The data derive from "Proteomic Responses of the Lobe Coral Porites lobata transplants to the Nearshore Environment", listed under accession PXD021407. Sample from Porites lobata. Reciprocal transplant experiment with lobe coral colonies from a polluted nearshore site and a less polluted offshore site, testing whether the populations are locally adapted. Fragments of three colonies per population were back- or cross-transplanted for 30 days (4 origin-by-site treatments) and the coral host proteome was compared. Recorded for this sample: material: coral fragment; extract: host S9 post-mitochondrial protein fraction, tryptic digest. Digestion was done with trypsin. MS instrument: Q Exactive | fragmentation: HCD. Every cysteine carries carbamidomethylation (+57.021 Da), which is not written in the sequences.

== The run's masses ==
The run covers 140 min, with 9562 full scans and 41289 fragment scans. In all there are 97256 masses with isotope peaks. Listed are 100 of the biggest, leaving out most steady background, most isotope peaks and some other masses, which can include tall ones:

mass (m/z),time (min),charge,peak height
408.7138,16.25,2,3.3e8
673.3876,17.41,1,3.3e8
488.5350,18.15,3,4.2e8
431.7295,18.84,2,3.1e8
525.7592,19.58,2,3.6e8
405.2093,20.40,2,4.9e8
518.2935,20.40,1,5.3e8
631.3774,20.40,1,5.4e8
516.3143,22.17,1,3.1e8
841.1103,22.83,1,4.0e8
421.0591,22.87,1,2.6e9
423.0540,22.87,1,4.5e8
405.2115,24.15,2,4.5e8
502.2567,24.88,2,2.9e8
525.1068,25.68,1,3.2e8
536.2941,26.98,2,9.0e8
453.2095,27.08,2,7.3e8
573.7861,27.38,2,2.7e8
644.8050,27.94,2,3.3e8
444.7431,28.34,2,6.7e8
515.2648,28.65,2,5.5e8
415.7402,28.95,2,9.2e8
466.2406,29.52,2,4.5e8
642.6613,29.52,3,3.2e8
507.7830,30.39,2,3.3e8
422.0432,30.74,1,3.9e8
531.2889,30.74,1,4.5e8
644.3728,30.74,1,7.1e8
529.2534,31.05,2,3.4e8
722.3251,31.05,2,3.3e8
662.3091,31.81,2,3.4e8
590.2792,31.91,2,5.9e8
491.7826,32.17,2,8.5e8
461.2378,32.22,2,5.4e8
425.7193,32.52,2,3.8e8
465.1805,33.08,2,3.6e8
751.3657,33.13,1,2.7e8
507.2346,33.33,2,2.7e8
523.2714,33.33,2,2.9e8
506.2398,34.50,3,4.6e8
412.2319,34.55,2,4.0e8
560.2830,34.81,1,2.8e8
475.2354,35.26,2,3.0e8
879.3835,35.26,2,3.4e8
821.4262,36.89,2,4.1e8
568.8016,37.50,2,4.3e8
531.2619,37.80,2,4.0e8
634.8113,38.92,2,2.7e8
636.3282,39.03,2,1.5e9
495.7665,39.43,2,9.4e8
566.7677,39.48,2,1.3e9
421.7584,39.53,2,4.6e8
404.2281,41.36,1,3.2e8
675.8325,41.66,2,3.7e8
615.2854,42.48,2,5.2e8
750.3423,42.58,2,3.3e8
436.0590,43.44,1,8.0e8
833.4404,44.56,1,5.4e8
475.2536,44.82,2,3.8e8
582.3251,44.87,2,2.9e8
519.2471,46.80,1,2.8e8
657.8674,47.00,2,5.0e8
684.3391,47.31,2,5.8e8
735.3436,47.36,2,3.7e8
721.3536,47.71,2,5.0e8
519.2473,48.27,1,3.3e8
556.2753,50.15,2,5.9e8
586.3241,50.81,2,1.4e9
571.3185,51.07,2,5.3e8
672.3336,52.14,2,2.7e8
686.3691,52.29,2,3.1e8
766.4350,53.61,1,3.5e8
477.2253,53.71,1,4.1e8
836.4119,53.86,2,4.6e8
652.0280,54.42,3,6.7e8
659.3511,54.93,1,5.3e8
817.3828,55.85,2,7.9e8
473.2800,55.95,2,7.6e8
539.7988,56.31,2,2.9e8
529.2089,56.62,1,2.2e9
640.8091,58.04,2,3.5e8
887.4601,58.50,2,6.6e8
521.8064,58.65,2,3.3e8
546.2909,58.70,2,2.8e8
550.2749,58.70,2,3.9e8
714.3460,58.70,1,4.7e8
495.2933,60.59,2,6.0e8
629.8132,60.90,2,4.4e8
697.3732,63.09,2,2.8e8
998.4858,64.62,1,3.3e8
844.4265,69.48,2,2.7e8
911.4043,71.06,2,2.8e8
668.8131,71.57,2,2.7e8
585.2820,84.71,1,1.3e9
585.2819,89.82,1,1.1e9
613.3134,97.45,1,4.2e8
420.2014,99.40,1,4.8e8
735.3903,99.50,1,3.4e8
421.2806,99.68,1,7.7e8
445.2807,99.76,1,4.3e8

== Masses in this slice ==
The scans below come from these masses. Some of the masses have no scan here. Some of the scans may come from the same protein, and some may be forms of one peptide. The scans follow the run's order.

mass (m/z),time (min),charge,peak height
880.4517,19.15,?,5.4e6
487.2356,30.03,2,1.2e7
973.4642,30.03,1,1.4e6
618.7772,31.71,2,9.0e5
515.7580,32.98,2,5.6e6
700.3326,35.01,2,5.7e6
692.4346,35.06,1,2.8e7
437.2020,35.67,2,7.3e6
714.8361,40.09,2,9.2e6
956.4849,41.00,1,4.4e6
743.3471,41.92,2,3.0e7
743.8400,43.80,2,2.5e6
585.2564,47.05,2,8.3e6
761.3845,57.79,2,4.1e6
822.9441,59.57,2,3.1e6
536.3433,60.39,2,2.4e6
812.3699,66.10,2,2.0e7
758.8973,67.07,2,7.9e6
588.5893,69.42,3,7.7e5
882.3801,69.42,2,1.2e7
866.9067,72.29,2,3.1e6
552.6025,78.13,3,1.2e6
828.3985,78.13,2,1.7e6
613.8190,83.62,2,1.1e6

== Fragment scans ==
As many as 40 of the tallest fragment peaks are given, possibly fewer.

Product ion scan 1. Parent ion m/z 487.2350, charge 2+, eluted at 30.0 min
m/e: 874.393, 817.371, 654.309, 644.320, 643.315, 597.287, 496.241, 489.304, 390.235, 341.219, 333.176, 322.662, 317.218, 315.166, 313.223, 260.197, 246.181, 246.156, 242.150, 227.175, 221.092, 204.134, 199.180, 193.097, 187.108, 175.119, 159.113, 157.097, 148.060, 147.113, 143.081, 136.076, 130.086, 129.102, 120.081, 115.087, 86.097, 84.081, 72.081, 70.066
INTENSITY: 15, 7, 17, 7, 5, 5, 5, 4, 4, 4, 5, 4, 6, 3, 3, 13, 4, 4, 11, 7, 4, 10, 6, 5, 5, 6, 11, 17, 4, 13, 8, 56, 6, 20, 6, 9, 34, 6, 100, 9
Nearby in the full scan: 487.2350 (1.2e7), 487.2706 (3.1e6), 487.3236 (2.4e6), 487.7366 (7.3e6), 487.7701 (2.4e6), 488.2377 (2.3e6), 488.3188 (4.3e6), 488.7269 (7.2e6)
First choice: VGYGTYEGK (99%)
Marked peaks: 147.113 is y1+, 204.134 is y2+, 333.176 is y3+, 496.241 is y4+, 597.287 is y5+, 654.309 is y6+, 817.371 is y7+, 874.393 is y8+, 157.097 is b2+, 130.086 is y1-NH3+, 187.108 is y2-NH3+, 315.166 is y3-H2O+, 129.102 is a2+, 193.097 is internal GY-CO, 221.092 is internal GY, 72.081 is imm(V), 84.081 is imm(K-NH3), 136.076 is imm(Y)

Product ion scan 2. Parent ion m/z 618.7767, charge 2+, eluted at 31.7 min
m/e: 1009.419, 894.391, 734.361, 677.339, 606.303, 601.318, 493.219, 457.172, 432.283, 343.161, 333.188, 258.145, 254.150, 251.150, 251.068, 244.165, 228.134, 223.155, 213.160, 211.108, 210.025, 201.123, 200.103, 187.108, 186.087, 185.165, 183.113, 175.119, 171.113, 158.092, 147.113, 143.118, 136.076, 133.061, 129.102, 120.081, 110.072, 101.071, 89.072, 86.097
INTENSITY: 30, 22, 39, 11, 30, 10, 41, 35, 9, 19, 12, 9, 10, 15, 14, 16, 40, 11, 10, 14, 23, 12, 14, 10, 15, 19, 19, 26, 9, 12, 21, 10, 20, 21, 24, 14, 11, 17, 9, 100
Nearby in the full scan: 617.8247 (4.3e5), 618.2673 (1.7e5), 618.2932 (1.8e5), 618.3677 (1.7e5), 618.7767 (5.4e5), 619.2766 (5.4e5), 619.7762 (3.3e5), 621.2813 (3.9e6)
First choice: LNDCGALGCTR (99%)
Marked peaks: 175.119 is y1+, 493.219 is y4+, 606.303 is y5+, 677.339 is y6+, 734.361 is y7+, 894.391 is y8+, 1009.419 is y9+, 228.134 is b2+, 343.161 is b3+, 158.092 is y1-NH3+, 211.108 is b2-NH3+, 143.118 is internal LG-CO, 171.113 is internal LG, 86.097 is imm(L/I)

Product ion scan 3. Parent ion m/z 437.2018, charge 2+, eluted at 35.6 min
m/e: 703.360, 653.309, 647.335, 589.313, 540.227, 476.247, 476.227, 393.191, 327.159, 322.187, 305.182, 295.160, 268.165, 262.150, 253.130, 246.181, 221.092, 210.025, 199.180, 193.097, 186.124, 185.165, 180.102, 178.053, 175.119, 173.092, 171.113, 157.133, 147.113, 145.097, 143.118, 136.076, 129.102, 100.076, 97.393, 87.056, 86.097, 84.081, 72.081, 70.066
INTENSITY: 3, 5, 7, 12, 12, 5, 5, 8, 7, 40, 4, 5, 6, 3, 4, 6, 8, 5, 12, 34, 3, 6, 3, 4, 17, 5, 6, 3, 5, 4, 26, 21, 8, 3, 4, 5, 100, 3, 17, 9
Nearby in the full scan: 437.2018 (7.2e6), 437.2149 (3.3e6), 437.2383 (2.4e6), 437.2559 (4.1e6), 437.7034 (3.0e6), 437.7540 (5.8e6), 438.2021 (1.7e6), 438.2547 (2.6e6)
First choice: GYIM[Oxidation]MSR (85%)
Marked peaks: 175.119 is y1+, 262.150 is y2+, 393.191 is y3+, 540.227 is y4+, 653.309 is y5+, 327.159 is y5++, 221.092 is b2+, 476.227 is y4-CH4SO+, 589.313 is y5-CH4SO+, 295.160 is y5-CH4SO++, 193.097 is a2+, 86.097 is imm(L/I), 136.076 is imm(Y)

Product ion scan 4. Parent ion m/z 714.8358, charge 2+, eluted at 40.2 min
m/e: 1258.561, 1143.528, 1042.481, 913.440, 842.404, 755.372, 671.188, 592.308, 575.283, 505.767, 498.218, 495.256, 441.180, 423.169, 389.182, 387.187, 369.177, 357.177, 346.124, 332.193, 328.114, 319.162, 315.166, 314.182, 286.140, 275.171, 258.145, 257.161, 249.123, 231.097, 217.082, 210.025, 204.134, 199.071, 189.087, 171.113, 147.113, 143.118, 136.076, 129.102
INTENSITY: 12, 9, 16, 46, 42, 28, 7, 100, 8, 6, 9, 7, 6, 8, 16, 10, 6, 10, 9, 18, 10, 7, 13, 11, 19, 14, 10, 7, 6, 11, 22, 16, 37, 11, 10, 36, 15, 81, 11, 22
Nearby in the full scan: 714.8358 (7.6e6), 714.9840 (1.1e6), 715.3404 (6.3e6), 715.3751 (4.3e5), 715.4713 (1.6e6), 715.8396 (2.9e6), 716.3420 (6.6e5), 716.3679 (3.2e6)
First choice: GIDTEASYPYQGK (99%)
Marked peaks: 147.113 is y1+, 204.134 is y2+, 332.193 is y3+, 495.256 is y4+, 592.308 is y5+, 755.372 is y6+, 842.404 is y7+, 913.440 is y8+, 1042.481 is y9+, 1143.528 is y10+, 1258.561 is y11+, 171.113 is b2+, 286.140 is b3+, 387.187 is b4+, 129.102 is y1-H2O+, 314.182 is y3-H2O+, 315.166 is y3-NH3+, 575.283 is y5-NH3+, 369.177 is b4-H2O+, 498.218 is b5-H2O+, 143.118 is a2+, 258.145 is a3+, 189.087 is internal DT-CO, 199.071 is internal DT-H2O, 217.082 is internal DT, 231.097 is internal TE, 328.114 is internal DTE-H2O, 346.124 is internal DTE, 389.182 is internal PYQ, 136.076 is imm(Y)

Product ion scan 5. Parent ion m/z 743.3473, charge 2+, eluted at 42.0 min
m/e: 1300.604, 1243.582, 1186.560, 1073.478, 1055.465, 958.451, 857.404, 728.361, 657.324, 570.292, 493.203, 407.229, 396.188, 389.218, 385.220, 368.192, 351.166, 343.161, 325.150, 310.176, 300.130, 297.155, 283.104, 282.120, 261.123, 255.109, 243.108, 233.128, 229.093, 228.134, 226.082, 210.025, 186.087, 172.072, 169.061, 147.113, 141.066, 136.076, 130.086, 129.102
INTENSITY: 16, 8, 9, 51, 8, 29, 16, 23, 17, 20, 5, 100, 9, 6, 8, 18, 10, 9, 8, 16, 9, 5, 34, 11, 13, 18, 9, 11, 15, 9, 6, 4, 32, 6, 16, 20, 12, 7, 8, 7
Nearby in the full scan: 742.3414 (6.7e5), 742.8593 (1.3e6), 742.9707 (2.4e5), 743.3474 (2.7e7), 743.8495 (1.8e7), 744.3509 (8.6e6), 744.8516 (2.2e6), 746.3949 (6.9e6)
First choice: ANGGLDTEASYPYK (99%)
Marked peaks: 147.113 is y1+, 310.176 is y2+, 407.229 is y3+, 570.292 is y4+, 657.324 is y5+, 728.361 is y6+, 857.404 is y7+, 958.451 is y8+, 1073.478 is y9+, 1186.560 is y10+, 1243.582 is y11+, 1300.604 is y12+, 186.087 is b2+, 243.108 is b3+, 300.130 is b4+, 129.102 is y1-H2O+, 130.086 is y1-NH3+, 389.218 is y3-H2O+, 1055.465 is y9-H2O+, 169.061 is b2-NH3+, 226.082 is b3-NH3+, 282.120 is b4-H2O+, 283.104 is b4-NH3+, 396.188 is b5-NH3+, 172.072 is internal NG, 228.134 is internal GGL, 229.093 is internal NGG, 233.128 is internal YP-CO, 261.123 is internal YP, 343.161 is internal GGLD, 136.076 is imm(Y)

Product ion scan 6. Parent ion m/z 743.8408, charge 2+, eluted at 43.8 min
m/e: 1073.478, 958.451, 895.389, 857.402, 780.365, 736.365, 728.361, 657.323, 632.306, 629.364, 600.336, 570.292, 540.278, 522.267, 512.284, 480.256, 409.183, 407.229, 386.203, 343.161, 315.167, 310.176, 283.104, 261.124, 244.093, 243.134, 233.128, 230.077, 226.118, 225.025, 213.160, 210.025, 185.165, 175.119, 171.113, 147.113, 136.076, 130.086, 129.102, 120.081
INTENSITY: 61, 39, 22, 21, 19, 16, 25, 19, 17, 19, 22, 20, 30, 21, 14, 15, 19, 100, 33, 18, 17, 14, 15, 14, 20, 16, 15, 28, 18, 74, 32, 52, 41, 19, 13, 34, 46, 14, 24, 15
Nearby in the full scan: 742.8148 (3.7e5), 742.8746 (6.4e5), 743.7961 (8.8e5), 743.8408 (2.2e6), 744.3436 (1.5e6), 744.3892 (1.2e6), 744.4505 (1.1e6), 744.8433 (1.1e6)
Relative to scan 5, the neutral mass is about 0.99 Da heavier. Shared peaks include scan 5's y2+, y3+, y4+, y5+, y6+, y7+, y8+ and y9+. Shifted by that mass: that scan's b3+ to 244.093.
First choice: AN[Deamidated]GGLDTEASYPYK (98%)
Marked peaks: 147.113 is y1+, 310.176 is y2+, 407.229 is y3+, 570.292 is y4+, 657.323 is y5+, 728.361 is y6+, 857.402 is y7+, 958.451 is y8+, 1073.478 is y9+, 244.093 is b3+, 129.102 is y1-H2O+, 130.086 is y1-NH3+, 283.104 is b4-H2O+, 171.113 is internal GL, 230.077 is internal N[Deamidated]GG, 233.128 is internal YP-CO, 261.124 is internal YP, 343.161 is internal N[Deamidated]GGL, 136.076 is imm(Y)

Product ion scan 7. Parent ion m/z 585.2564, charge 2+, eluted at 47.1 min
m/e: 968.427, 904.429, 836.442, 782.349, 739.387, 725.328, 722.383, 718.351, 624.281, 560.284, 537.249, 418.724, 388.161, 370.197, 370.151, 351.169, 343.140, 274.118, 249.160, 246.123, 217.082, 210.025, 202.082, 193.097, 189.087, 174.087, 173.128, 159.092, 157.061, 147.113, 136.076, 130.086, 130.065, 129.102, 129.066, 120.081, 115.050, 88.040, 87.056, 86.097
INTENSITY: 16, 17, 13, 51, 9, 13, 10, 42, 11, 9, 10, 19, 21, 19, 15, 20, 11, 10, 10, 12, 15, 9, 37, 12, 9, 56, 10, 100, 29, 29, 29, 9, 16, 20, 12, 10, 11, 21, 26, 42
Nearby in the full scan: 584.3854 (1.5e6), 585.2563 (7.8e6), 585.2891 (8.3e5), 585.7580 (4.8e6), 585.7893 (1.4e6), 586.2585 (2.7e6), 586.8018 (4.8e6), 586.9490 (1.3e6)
First choice: NSWGTSWGM[Oxidation]K (99%)
Marked peaks: 147.113 is y1+, 351.169 is y3+, 537.249 is y4+, 624.281 is y5+, 725.328 is y6+, 782.349 is y7+, 968.427 is y8+, 202.082 is b2+, 388.161 is b3+, 129.102 is y1-H2O+, 130.086 is y1-NH3+, 560.284 is y5-CH4SO+, 718.351 is y7-CH4SO+, 904.429 is y8-CH4SO+, 370.151 is b3-H2O+, 87.056 is a1+, 174.087 is a2+, 189.087 is internal TS, 246.123 is internal SW-CO, 274.118 is internal SW, 159.092 is imm(W)

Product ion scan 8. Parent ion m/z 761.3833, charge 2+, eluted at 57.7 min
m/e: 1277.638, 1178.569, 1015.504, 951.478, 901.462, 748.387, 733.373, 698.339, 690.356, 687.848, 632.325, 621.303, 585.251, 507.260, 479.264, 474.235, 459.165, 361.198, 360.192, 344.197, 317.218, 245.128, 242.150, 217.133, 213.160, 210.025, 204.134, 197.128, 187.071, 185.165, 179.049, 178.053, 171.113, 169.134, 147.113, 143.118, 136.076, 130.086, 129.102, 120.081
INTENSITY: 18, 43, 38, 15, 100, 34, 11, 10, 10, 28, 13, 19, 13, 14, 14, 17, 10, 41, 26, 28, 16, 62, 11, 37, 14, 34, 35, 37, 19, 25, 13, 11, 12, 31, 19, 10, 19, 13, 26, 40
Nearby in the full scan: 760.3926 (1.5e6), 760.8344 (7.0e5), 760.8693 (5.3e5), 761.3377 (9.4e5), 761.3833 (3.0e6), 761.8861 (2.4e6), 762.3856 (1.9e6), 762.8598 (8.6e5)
First choice: FPVYNPATGEEIGK (99%)
Marked peaks: 147.113 is y1+, 204.134 is y2+, 317.218 is y3+, 632.325 is y6+, 733.373 is y7+, 901.462 is y9+, 1015.504 is y10+, 1178.569 is y11+, 1277.638 is y12+, 687.848 is y13++, 245.128 is b2+, 344.197 is b3+, 507.260 is b4+, 621.303 is b5+, 129.102 is y1-H2O+, 130.086 is y1-NH3+, 217.133 is a2+, 479.264 is a4+, 143.118 is internal IG-CO, 169.134 is internal PV-CO, 171.113 is internal IG, 187.071 is internal GE, 197.128 is internal PV, 360.192 is internal PVY, 474.235 is internal PVYN, 585.251 is internal PATGEE, 120.081 is imm(F), 136.076 is imm(Y)

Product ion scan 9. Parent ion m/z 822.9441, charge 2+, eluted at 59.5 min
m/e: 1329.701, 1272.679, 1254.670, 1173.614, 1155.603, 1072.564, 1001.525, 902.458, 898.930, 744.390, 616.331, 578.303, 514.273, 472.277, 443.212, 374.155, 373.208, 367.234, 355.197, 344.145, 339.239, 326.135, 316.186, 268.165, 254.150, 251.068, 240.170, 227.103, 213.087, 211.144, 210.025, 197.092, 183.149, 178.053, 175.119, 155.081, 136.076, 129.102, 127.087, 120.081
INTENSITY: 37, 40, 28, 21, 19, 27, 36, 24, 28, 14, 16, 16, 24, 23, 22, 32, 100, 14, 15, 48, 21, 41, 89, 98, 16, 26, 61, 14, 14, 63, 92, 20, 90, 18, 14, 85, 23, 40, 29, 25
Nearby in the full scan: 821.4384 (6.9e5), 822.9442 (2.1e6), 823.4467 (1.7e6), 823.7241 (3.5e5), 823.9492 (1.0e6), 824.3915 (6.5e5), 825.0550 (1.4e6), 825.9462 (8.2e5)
First choice: KSESALQSAVATVGPIS (99%)
Marked peaks: 316.186 is y3+, 373.208 is y4+, 472.277 is y5+, 616.331 is b6+, 744.390 is b7+, 902.458 is b9+, 1001.525 is b10+, 1072.564 is b11+, 1173.614 is b12+, 1272.679 is b13+, 1329.701 is b14+, 355.197 is y4-H2O+, 1155.603 is b12-H2O+, 578.303 is b12-H2O++, 1254.670 is b13-H2O+, 254.150 is internal VGP, 268.165 is internal GPI, 367.234 is internal VGPI

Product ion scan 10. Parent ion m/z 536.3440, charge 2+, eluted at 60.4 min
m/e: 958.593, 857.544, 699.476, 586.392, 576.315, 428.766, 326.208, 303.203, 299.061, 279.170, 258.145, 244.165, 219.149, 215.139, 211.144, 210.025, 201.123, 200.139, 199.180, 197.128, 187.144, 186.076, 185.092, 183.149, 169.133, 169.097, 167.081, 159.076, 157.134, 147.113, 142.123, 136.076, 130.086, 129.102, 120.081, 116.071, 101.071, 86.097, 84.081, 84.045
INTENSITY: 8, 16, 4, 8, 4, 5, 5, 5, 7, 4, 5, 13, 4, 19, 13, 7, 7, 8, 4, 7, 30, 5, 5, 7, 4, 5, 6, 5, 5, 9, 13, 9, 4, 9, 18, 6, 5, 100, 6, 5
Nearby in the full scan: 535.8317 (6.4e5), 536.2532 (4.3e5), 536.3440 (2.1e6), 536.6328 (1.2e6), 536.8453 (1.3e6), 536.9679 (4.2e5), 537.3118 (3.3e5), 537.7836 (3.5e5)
First choice: ITGTIGLLGVK (99%)
Marked peaks: 147.113 is y1+, 303.203 is y3+, 586.392 is y6+, 699.476 is y7+, 857.544 is y9+, 958.593 is y10+, 215.139 is b2+, 129.102 is y1-H2O+, 130.086 is y1-NH3+, 197.128 is b2-H2O+, 187.144 is a2+, 244.165 is a3+, 159.076 is internal TG, 84.081 is imm(K-NH3), 86.097 is imm(L/I)

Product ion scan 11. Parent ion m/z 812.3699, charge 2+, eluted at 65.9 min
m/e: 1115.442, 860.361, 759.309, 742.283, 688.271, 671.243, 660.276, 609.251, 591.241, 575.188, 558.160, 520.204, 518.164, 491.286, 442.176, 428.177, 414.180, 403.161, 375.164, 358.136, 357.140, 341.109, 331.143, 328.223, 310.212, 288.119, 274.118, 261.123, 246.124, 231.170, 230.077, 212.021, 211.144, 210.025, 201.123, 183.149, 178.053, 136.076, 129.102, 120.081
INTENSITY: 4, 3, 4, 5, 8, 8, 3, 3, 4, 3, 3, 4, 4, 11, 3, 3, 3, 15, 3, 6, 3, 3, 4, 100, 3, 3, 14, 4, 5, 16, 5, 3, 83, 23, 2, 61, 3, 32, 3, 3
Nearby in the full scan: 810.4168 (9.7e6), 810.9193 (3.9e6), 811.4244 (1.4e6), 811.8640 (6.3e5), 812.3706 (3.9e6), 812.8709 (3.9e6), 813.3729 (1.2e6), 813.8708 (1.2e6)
First choice: NN[Deamidated]QCGIATDASYPLV (90%) or N[Deamidated]NQCGIATDASYPLV (5%)
Positional isomers that this scan does not fully resolve.
Marked peaks (first sequence): 231.170 is y2+, 328.223 is y3+, 491.286 is y4+, 230.077 is b2+, 358.136 is b3+, 518.164 is b4+, 575.188 is b5+, 688.271 is b6+, 759.309 is b7+, 860.361 is b8+, 310.212 is y3-H2O+, 341.109 is b3-NH3+, 558.160 is b5-NH3+, 671.243 is b6-NH3+, 742.283 is b7-NH3+, 1115.442 is b11-H2O+, 660.276 is a6+, 183.149 is internal PL-CO, 211.144 is internal PL, 261.123 is internal YP, 288.119 is internal ATD, 331.143 is internal CGI, 136.076 is imm(Y)

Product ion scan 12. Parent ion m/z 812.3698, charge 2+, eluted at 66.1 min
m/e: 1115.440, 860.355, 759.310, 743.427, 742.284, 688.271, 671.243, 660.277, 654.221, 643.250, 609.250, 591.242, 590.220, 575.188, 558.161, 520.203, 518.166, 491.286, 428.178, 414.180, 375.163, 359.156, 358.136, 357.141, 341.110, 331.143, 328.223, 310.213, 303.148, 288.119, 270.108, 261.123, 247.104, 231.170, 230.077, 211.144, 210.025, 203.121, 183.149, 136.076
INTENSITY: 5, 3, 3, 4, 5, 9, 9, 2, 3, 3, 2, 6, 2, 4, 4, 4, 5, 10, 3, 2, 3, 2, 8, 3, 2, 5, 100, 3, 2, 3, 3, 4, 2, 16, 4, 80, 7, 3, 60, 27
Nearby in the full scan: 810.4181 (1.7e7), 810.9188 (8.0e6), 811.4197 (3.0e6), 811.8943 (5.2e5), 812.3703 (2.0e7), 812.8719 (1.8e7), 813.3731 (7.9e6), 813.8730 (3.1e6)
Same precursor as scan 11 and at about the same time. Shared peaks include scan 11's b4+, b5+, b6+, b7+, b8+, y2+, y3+ and y4+.
First choice: NN[Deamidated]QCGIATDASYPLV (90%) or N[Deamidated]NQCGIATDASYPLV (5%)
Positional isomers that this scan does not fully resolve.
Marked peaks (first sequence): 231.170 is y2+, 328.223 is y3+, 491.286 is y4+, 230.077 is b2+, 358.136 is b3+, 518.166 is b4+, 575.188 is b5+, 688.271 is b6+, 759.310 is b7+, 860.355 is b8+, 310.213 is y3-H2O+, 341.110 is b3-NH3+, 558.161 is b5-NH3+, 671.243 is b6-NH3+, 742.284 is b7-NH3+, 1115.440 is b11-H2O+, 660.277 is a6+, 183.149 is internal PL-CO, 211.144 is internal PL, 261.123 is internal YP, 270.108 is internal ATD-H2O, 288.119 is internal ATD, 331.143 is internal CGI, 359.156 is internal ATDA, 136.076 is imm(Y)

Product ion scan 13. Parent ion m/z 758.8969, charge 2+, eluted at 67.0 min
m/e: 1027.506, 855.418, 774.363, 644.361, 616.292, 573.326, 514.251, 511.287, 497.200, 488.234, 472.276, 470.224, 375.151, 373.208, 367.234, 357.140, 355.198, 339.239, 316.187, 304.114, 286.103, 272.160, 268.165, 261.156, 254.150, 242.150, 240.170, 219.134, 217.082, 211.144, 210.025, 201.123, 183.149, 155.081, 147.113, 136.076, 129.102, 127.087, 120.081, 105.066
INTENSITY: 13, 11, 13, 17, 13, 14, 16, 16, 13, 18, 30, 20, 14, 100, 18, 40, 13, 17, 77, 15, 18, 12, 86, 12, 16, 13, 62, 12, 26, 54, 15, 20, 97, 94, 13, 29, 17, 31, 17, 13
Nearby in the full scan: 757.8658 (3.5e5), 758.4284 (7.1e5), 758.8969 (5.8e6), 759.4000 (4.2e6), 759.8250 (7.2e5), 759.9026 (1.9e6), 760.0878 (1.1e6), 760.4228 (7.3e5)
Compared with scan 9, the neutral mass is about 128.09 Da lighter. The peaks in common include scan 9's y3+, y4+ and y5+. Shifted by that mass: scan 9's b6+ to 488.234 (b5+ here), b7+ to 616.292 (b6+ here), b9+ to 774.363 (b8+ here).
First choice: SESALQSAVATVGPIS (99%)
Marked peaks: 219.134 is y2+, 316.187 is y3+, 373.208 is y4+, 472.276 is y5+, 573.326 is y6+, 644.361 is y7+, 217.082 is b2+, 304.114 is b3+, 375.151 is b4+, 488.234 is b5+, 616.292 is b6+, 774.363 is b8+, 201.123 is y2-H2O+, 355.198 is y4-H2O+, 286.103 is b3-H2O+, 357.140 is b4-H2O+, 470.224 is b5-H2O+, 855.418 is b9-H2O+, 1027.506 is b11-H2O+, 127.087 is internal GP-CO, 155.081 is internal GP, 183.149 is internal PI-CO, 211.144 is internal PI, 242.150 is internal LQ, 254.150 is internal VGP, 268.165 is internal GPI, 272.160 is internal SAL, 367.234 is internal VGPI

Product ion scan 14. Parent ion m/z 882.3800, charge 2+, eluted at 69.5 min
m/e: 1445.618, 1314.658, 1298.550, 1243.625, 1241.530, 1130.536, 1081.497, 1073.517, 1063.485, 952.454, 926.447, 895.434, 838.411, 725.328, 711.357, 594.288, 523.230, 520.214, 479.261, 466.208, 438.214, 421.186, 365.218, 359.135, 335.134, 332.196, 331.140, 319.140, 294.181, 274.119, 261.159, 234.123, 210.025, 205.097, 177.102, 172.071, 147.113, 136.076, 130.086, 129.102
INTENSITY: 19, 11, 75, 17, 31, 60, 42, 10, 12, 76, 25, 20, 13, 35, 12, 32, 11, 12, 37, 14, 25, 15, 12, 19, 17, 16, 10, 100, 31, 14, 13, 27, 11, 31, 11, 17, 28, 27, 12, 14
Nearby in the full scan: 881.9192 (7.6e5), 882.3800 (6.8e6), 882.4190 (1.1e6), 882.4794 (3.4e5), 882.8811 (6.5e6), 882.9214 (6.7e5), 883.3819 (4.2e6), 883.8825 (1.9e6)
First choice: FGNFGCEGGLMDNAFK (99%)
Marked peaks: 147.113 is y1+, 294.181 is y2+, 365.218 is y3+, 479.261 is y4+, 594.288 is y5+, 725.328 is y6+, 838.411 is y7+, 895.434 is y8+, 952.454 is y9+, 1081.497 is y10+, 1241.530 is y11+, 1298.550 is y12+, 1445.618 is y13+, 205.097 is b2+, 319.140 is b3+, 466.208 is b4+, 523.230 is b5+, 129.102 is y1-H2O+, 130.086 is y1-NH3+, 1063.485 is y10-H2O+, 177.102 is a2+, 438.214 is a4+
Further peaks fit a co-eluting peptide: NGYNALGFSQGGQFFR/2 at m/z 881.92, with 172.071 is b2+, 335.134 is b3+, 520.214 is b5+, 711.357 is y6+, 926.447 is y8+, 1073.517 is y9+, 1130.536 is y10+, 1243.625 is y11+, 1314.658 is y12+

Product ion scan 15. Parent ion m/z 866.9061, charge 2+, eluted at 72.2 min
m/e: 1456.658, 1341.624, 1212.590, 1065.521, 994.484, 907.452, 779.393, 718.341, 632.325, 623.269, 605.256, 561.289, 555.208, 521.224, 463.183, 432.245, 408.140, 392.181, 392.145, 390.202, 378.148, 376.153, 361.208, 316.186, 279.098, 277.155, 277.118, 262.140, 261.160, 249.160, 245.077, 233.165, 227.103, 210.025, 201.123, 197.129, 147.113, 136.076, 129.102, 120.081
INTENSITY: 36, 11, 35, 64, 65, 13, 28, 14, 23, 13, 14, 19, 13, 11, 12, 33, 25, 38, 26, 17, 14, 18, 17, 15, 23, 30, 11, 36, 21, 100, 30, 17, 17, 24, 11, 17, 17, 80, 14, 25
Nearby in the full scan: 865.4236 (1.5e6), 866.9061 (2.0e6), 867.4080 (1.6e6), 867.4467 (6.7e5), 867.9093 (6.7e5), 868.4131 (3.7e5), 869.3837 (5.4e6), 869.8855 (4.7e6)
First choice: IYDEFASQFAEAVDK (99%)
Marked peaks: 147.113 is y1+, 262.140 is y2+, 361.208 is y3+, 432.245 is y4+, 561.289 is y5+, 632.325 is y6+, 779.393 is y7+, 390.202 is y7++, 907.452 is y8+, 994.484 is y9+, 1065.521 is y10+, 1212.590 is y11+, 1341.624 is y12+, 1456.658 is y13+, 277.155 is b2+, 392.181 is b3+, 521.224 is b4+, 129.102 is y1-H2O+, 249.160 is a2+, 245.077 is internal DE, 277.118 is internal EF, 279.098 is internal YD, 392.145 is internal DEF, 408.140 is internal YDE, 463.183 is internal DEFA, 555.208 is internal YDEF, 120.081 is imm(F), 136.076 is imm(Y)

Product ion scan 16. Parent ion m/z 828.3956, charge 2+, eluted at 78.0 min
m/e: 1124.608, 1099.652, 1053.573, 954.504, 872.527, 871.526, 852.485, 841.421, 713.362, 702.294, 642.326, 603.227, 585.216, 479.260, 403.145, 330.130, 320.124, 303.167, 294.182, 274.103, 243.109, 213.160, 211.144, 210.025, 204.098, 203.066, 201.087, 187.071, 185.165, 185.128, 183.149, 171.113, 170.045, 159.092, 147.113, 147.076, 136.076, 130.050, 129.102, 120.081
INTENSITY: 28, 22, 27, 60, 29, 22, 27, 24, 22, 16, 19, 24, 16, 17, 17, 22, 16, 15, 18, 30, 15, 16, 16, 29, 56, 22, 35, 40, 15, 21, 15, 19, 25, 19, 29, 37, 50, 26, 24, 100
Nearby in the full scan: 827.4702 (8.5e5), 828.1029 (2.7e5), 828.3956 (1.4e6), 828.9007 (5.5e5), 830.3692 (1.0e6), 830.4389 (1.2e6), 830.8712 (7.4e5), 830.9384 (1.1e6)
First choice: SDAEEAVIQAYNAFK (90%)
Marked peaks: 147.113 is y1+, 294.182 is y2+, 479.260 is y4+, 642.326 is y5+, 713.362 is y6+, 841.421 is y7+, 954.504 is y8+, 1053.573 is y9+, 1124.608 is y10+, 203.066 is b2+, 274.103 is b3+, 403.145 is b4+, 603.227 is b6+, 702.294 is b7+, 129.102 is y1-H2O+, 585.216 is b6-H2O+, 171.113 is internal AV, 185.165 is internal VI-CO, 187.071 is internal DA, 201.087 is internal AE, 213.160 is internal VI, 330.130 is internal AEE, 120.081 is imm(F), 136.076 is imm(Y)

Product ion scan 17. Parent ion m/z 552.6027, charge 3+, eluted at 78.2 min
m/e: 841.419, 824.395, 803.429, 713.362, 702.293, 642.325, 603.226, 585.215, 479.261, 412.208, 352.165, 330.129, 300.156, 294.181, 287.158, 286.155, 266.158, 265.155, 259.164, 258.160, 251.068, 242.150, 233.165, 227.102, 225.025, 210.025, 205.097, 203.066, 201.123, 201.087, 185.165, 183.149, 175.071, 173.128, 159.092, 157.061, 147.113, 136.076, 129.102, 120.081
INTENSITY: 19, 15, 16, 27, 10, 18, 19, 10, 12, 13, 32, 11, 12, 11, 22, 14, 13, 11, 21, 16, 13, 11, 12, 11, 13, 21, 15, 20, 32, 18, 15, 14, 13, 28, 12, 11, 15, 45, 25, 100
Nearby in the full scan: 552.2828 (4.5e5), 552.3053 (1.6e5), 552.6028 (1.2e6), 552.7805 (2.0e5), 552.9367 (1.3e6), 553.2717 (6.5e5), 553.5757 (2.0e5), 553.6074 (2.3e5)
The same neutral mass as scan 16, in a different charge state and at about the same time. Recurring here: scan 16's b6+, b7+, y1+, y2+, y4+, y5+, y6+ and y7+.
First choice: SDAEEAVIQAYNAFK (99%)
Marked peaks: 147.113 is y1+, 294.181 is y2+, 479.261 is y4+, 642.325 is y5+, 713.362 is y6+, 841.419 is y7+, 203.066 is b2+, 603.226 is b6+, 702.293 is b7+, 129.102 is y1-H2O+, 824.395 is y7-NH3+, 585.215 is b6-H2O+, 175.071 is a2+, 201.087 is internal AE, 242.150 is internal IQ, 300.156 is internal EAV, 330.129 is internal AEE, 120.081 is imm(F), 136.076 is imm(Y)

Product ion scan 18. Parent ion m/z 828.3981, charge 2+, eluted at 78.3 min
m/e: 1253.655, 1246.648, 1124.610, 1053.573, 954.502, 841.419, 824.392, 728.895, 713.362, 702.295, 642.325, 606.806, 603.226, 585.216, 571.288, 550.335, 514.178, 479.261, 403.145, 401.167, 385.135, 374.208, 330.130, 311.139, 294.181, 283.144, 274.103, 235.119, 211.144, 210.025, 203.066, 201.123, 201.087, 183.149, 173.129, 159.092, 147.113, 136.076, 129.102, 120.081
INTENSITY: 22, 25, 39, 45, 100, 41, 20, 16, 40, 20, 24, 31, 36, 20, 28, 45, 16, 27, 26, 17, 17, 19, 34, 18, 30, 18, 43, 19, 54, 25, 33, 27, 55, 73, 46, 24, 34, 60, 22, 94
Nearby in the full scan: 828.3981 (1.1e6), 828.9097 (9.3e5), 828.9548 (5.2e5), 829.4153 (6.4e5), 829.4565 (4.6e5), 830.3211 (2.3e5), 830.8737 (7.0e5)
The same neutral mass as scan 17, in a different charge state and at about the same time. Recurring here: scan 17's b6+, b7+, y1+, y2+, y4+, y5+, y6+ and y7+.
First choice: SDAEEAVIQAYNAFK (99%)
Marked peaks: 147.113 is y1+, 294.181 is y2+, 479.261 is y4+, 642.325 is y5+, 713.362 is y6+, 841.419 is y7+, 954.502 is y8+, 1053.573 is y9+, 1124.610 is y10+, 1253.655 is y11+, 203.066 is b2+, 274.103 is b3+, 403.145 is b4+, 603.226 is b6+, 702.295 is b7+, 129.102 is y1-H2O+, 824.392 is y7-NH3+, 385.135 is b4-H2O+, 514.178 is b5-H2O+, 585.216 is b6-H2O+, 201.087 is internal AE, 330.130 is internal AEE, 401.167 is internal AEEA, 120.081 is imm(F), 136.076 is imm(Y)

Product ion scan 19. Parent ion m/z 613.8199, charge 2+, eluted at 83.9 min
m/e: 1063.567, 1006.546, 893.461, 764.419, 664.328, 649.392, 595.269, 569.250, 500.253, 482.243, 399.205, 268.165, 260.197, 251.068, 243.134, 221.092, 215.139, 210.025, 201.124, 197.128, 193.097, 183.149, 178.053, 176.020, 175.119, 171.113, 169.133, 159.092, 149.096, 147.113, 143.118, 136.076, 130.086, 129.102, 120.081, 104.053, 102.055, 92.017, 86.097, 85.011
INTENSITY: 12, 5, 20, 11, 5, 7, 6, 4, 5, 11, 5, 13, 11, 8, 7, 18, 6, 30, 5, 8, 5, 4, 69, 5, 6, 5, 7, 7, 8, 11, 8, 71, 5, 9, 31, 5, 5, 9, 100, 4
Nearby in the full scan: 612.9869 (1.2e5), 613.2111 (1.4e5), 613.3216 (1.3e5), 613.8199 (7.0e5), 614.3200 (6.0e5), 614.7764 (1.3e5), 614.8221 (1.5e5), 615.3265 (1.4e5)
First choice: YGIEDFLELK (99%)
Marked peaks: 147.113 is y1+, 260.197 is y2+, 649.392 is y5+, 764.419 is y6+, 893.461 is y7+, 1006.546 is y8+, 1063.567 is y9+, 221.092 is b2+, 129.102 is y1-H2O+, 130.086 is y1-NH3+, 193.097 is a2+, 143.118 is internal GI-CO, 171.113 is internal GI, 215.139 is internal IE-CO, 243.134 is internal IE, 86.097 is imm(L/I), 102.055 is imm(E), 120.081 is imm(F), 136.076 is imm(Y)

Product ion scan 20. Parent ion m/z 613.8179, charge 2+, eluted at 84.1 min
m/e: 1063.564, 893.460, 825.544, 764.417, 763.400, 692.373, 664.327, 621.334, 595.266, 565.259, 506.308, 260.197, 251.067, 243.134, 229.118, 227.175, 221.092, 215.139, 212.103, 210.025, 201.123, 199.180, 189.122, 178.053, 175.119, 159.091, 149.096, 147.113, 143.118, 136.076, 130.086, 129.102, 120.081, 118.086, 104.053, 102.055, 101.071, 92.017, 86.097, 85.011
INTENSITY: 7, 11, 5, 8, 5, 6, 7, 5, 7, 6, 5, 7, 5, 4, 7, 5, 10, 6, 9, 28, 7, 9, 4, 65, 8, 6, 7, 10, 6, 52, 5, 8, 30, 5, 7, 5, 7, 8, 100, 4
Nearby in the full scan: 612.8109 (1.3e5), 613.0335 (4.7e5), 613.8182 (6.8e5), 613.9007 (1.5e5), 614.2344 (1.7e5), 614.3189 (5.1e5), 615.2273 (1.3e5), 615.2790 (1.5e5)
The same precursor as scan 19 and at about the same time. Recurring here: that scan's b2+, y1+, y2+, y6+, y7+ and y9+.
First choice: YGIEDFLELK (99%)
Marked peaks: 147.113 is y1+, 260.197 is y2+, 764.417 is y6+, 893.460 is y7+, 1063.564 is y9+, 221.092 is b2+, 129.102 is y1-H2O+, 130.086 is y1-NH3+, 215.139 is internal IE-CO, 243.134 is internal IE, 86.097 is imm(L/I), 102.055 is imm(E), 120.081 is imm(F), 136.076 is imm(Y)

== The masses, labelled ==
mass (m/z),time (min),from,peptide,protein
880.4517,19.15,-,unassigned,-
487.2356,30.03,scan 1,VGYGTYEGK,PX domain-containing protein (A0ABN8R0I1)
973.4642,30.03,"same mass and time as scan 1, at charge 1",VGYGTYEGK,PX domain-containing protein (A0ABN8R0I1)
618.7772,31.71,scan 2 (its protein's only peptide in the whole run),LNDCGALGCTR,Uncharacterized protein (A0ABN8NEU8) (rests on one peptide)
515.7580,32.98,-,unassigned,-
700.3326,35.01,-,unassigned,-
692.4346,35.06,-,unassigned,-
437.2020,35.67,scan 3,GYIM[Oxidation]MSR,PX domain-containing protein (A0ABN8R0I1)
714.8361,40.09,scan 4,GIDTEASYPYQGK,a variant or close relative of PX domain-containing protein (A0ABN8R0I1)
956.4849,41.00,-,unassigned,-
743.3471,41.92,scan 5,ANGGLDTEASYPYK,PX domain-containing protein (A0ABN8R0I1)
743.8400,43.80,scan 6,AN[Deamidated]GGLDTEASYPYK,PX domain-containing protein (A0ABN8R0I1)
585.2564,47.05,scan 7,NSWGTSWGM[Oxidation]K,PX domain-containing protein (A0ABN8R0I1)
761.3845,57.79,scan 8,FPVYNPATGEEIGK,Succinate-semialdehyde dehydrogenase (A0ABN8NTM6)
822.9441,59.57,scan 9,KSESALQSAVATVGPIS,PX domain-containing protein (A0ABN8R0I1)
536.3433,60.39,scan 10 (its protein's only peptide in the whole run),ITGTIGLLGVK,Uncharacterized protein (A0ABN8N640) (rests on one peptide)
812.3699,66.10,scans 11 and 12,NN[Deamidated]QCGIATDASYPLV (site uncertain),a variant or close relative of PX domain-containing protein (A0ABN8R0I1)
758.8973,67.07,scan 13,SESALQSAVATVGPIS,PX domain-containing protein (A0ABN8R0I1)
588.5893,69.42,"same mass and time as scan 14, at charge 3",FGNFGCEGGLMDNAFK,PX domain-containing protein (A0ABN8R0I1)
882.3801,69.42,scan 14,FGNFGCEGGLMDNAFK,PX domain-containing protein (A0ABN8R0I1)
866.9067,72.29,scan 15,IYDEFASQFAEAVDK,Succinate-semialdehyde dehydrogenase (A0ABN8NTM6)
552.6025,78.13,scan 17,SDAEEAVIQAYNAFK,Succinate-semialdehyde dehydrogenase (A0ABN8NTM6)
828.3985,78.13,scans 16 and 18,SDAEEAVIQAYNAFK,Succinate-semialdehyde dehydrogenase (A0ABN8NTM6)
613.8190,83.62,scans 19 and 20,YGIEDFLELK,Succinate-semialdehyde dehydrogenase (A0ABN8NTM6)

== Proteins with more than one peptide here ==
- Scans 1, 3, 4, 5, 6, 7, 9, 11, 12, 13 and 14: 9 peptides of PX domain-containing protein (PLOB_00011466, A0ABN8R0I1) or of its close relatives.
- Scans 8, 15, 16, 17, 18, 19 and 20: 4 peptides of Succinate-semialdehyde dehydrogenase (PLOB_00026103, A0ABN8NTM6). These scans cover residues 49-62, 69-83, 325-339 and 492-501 of its 509 residues.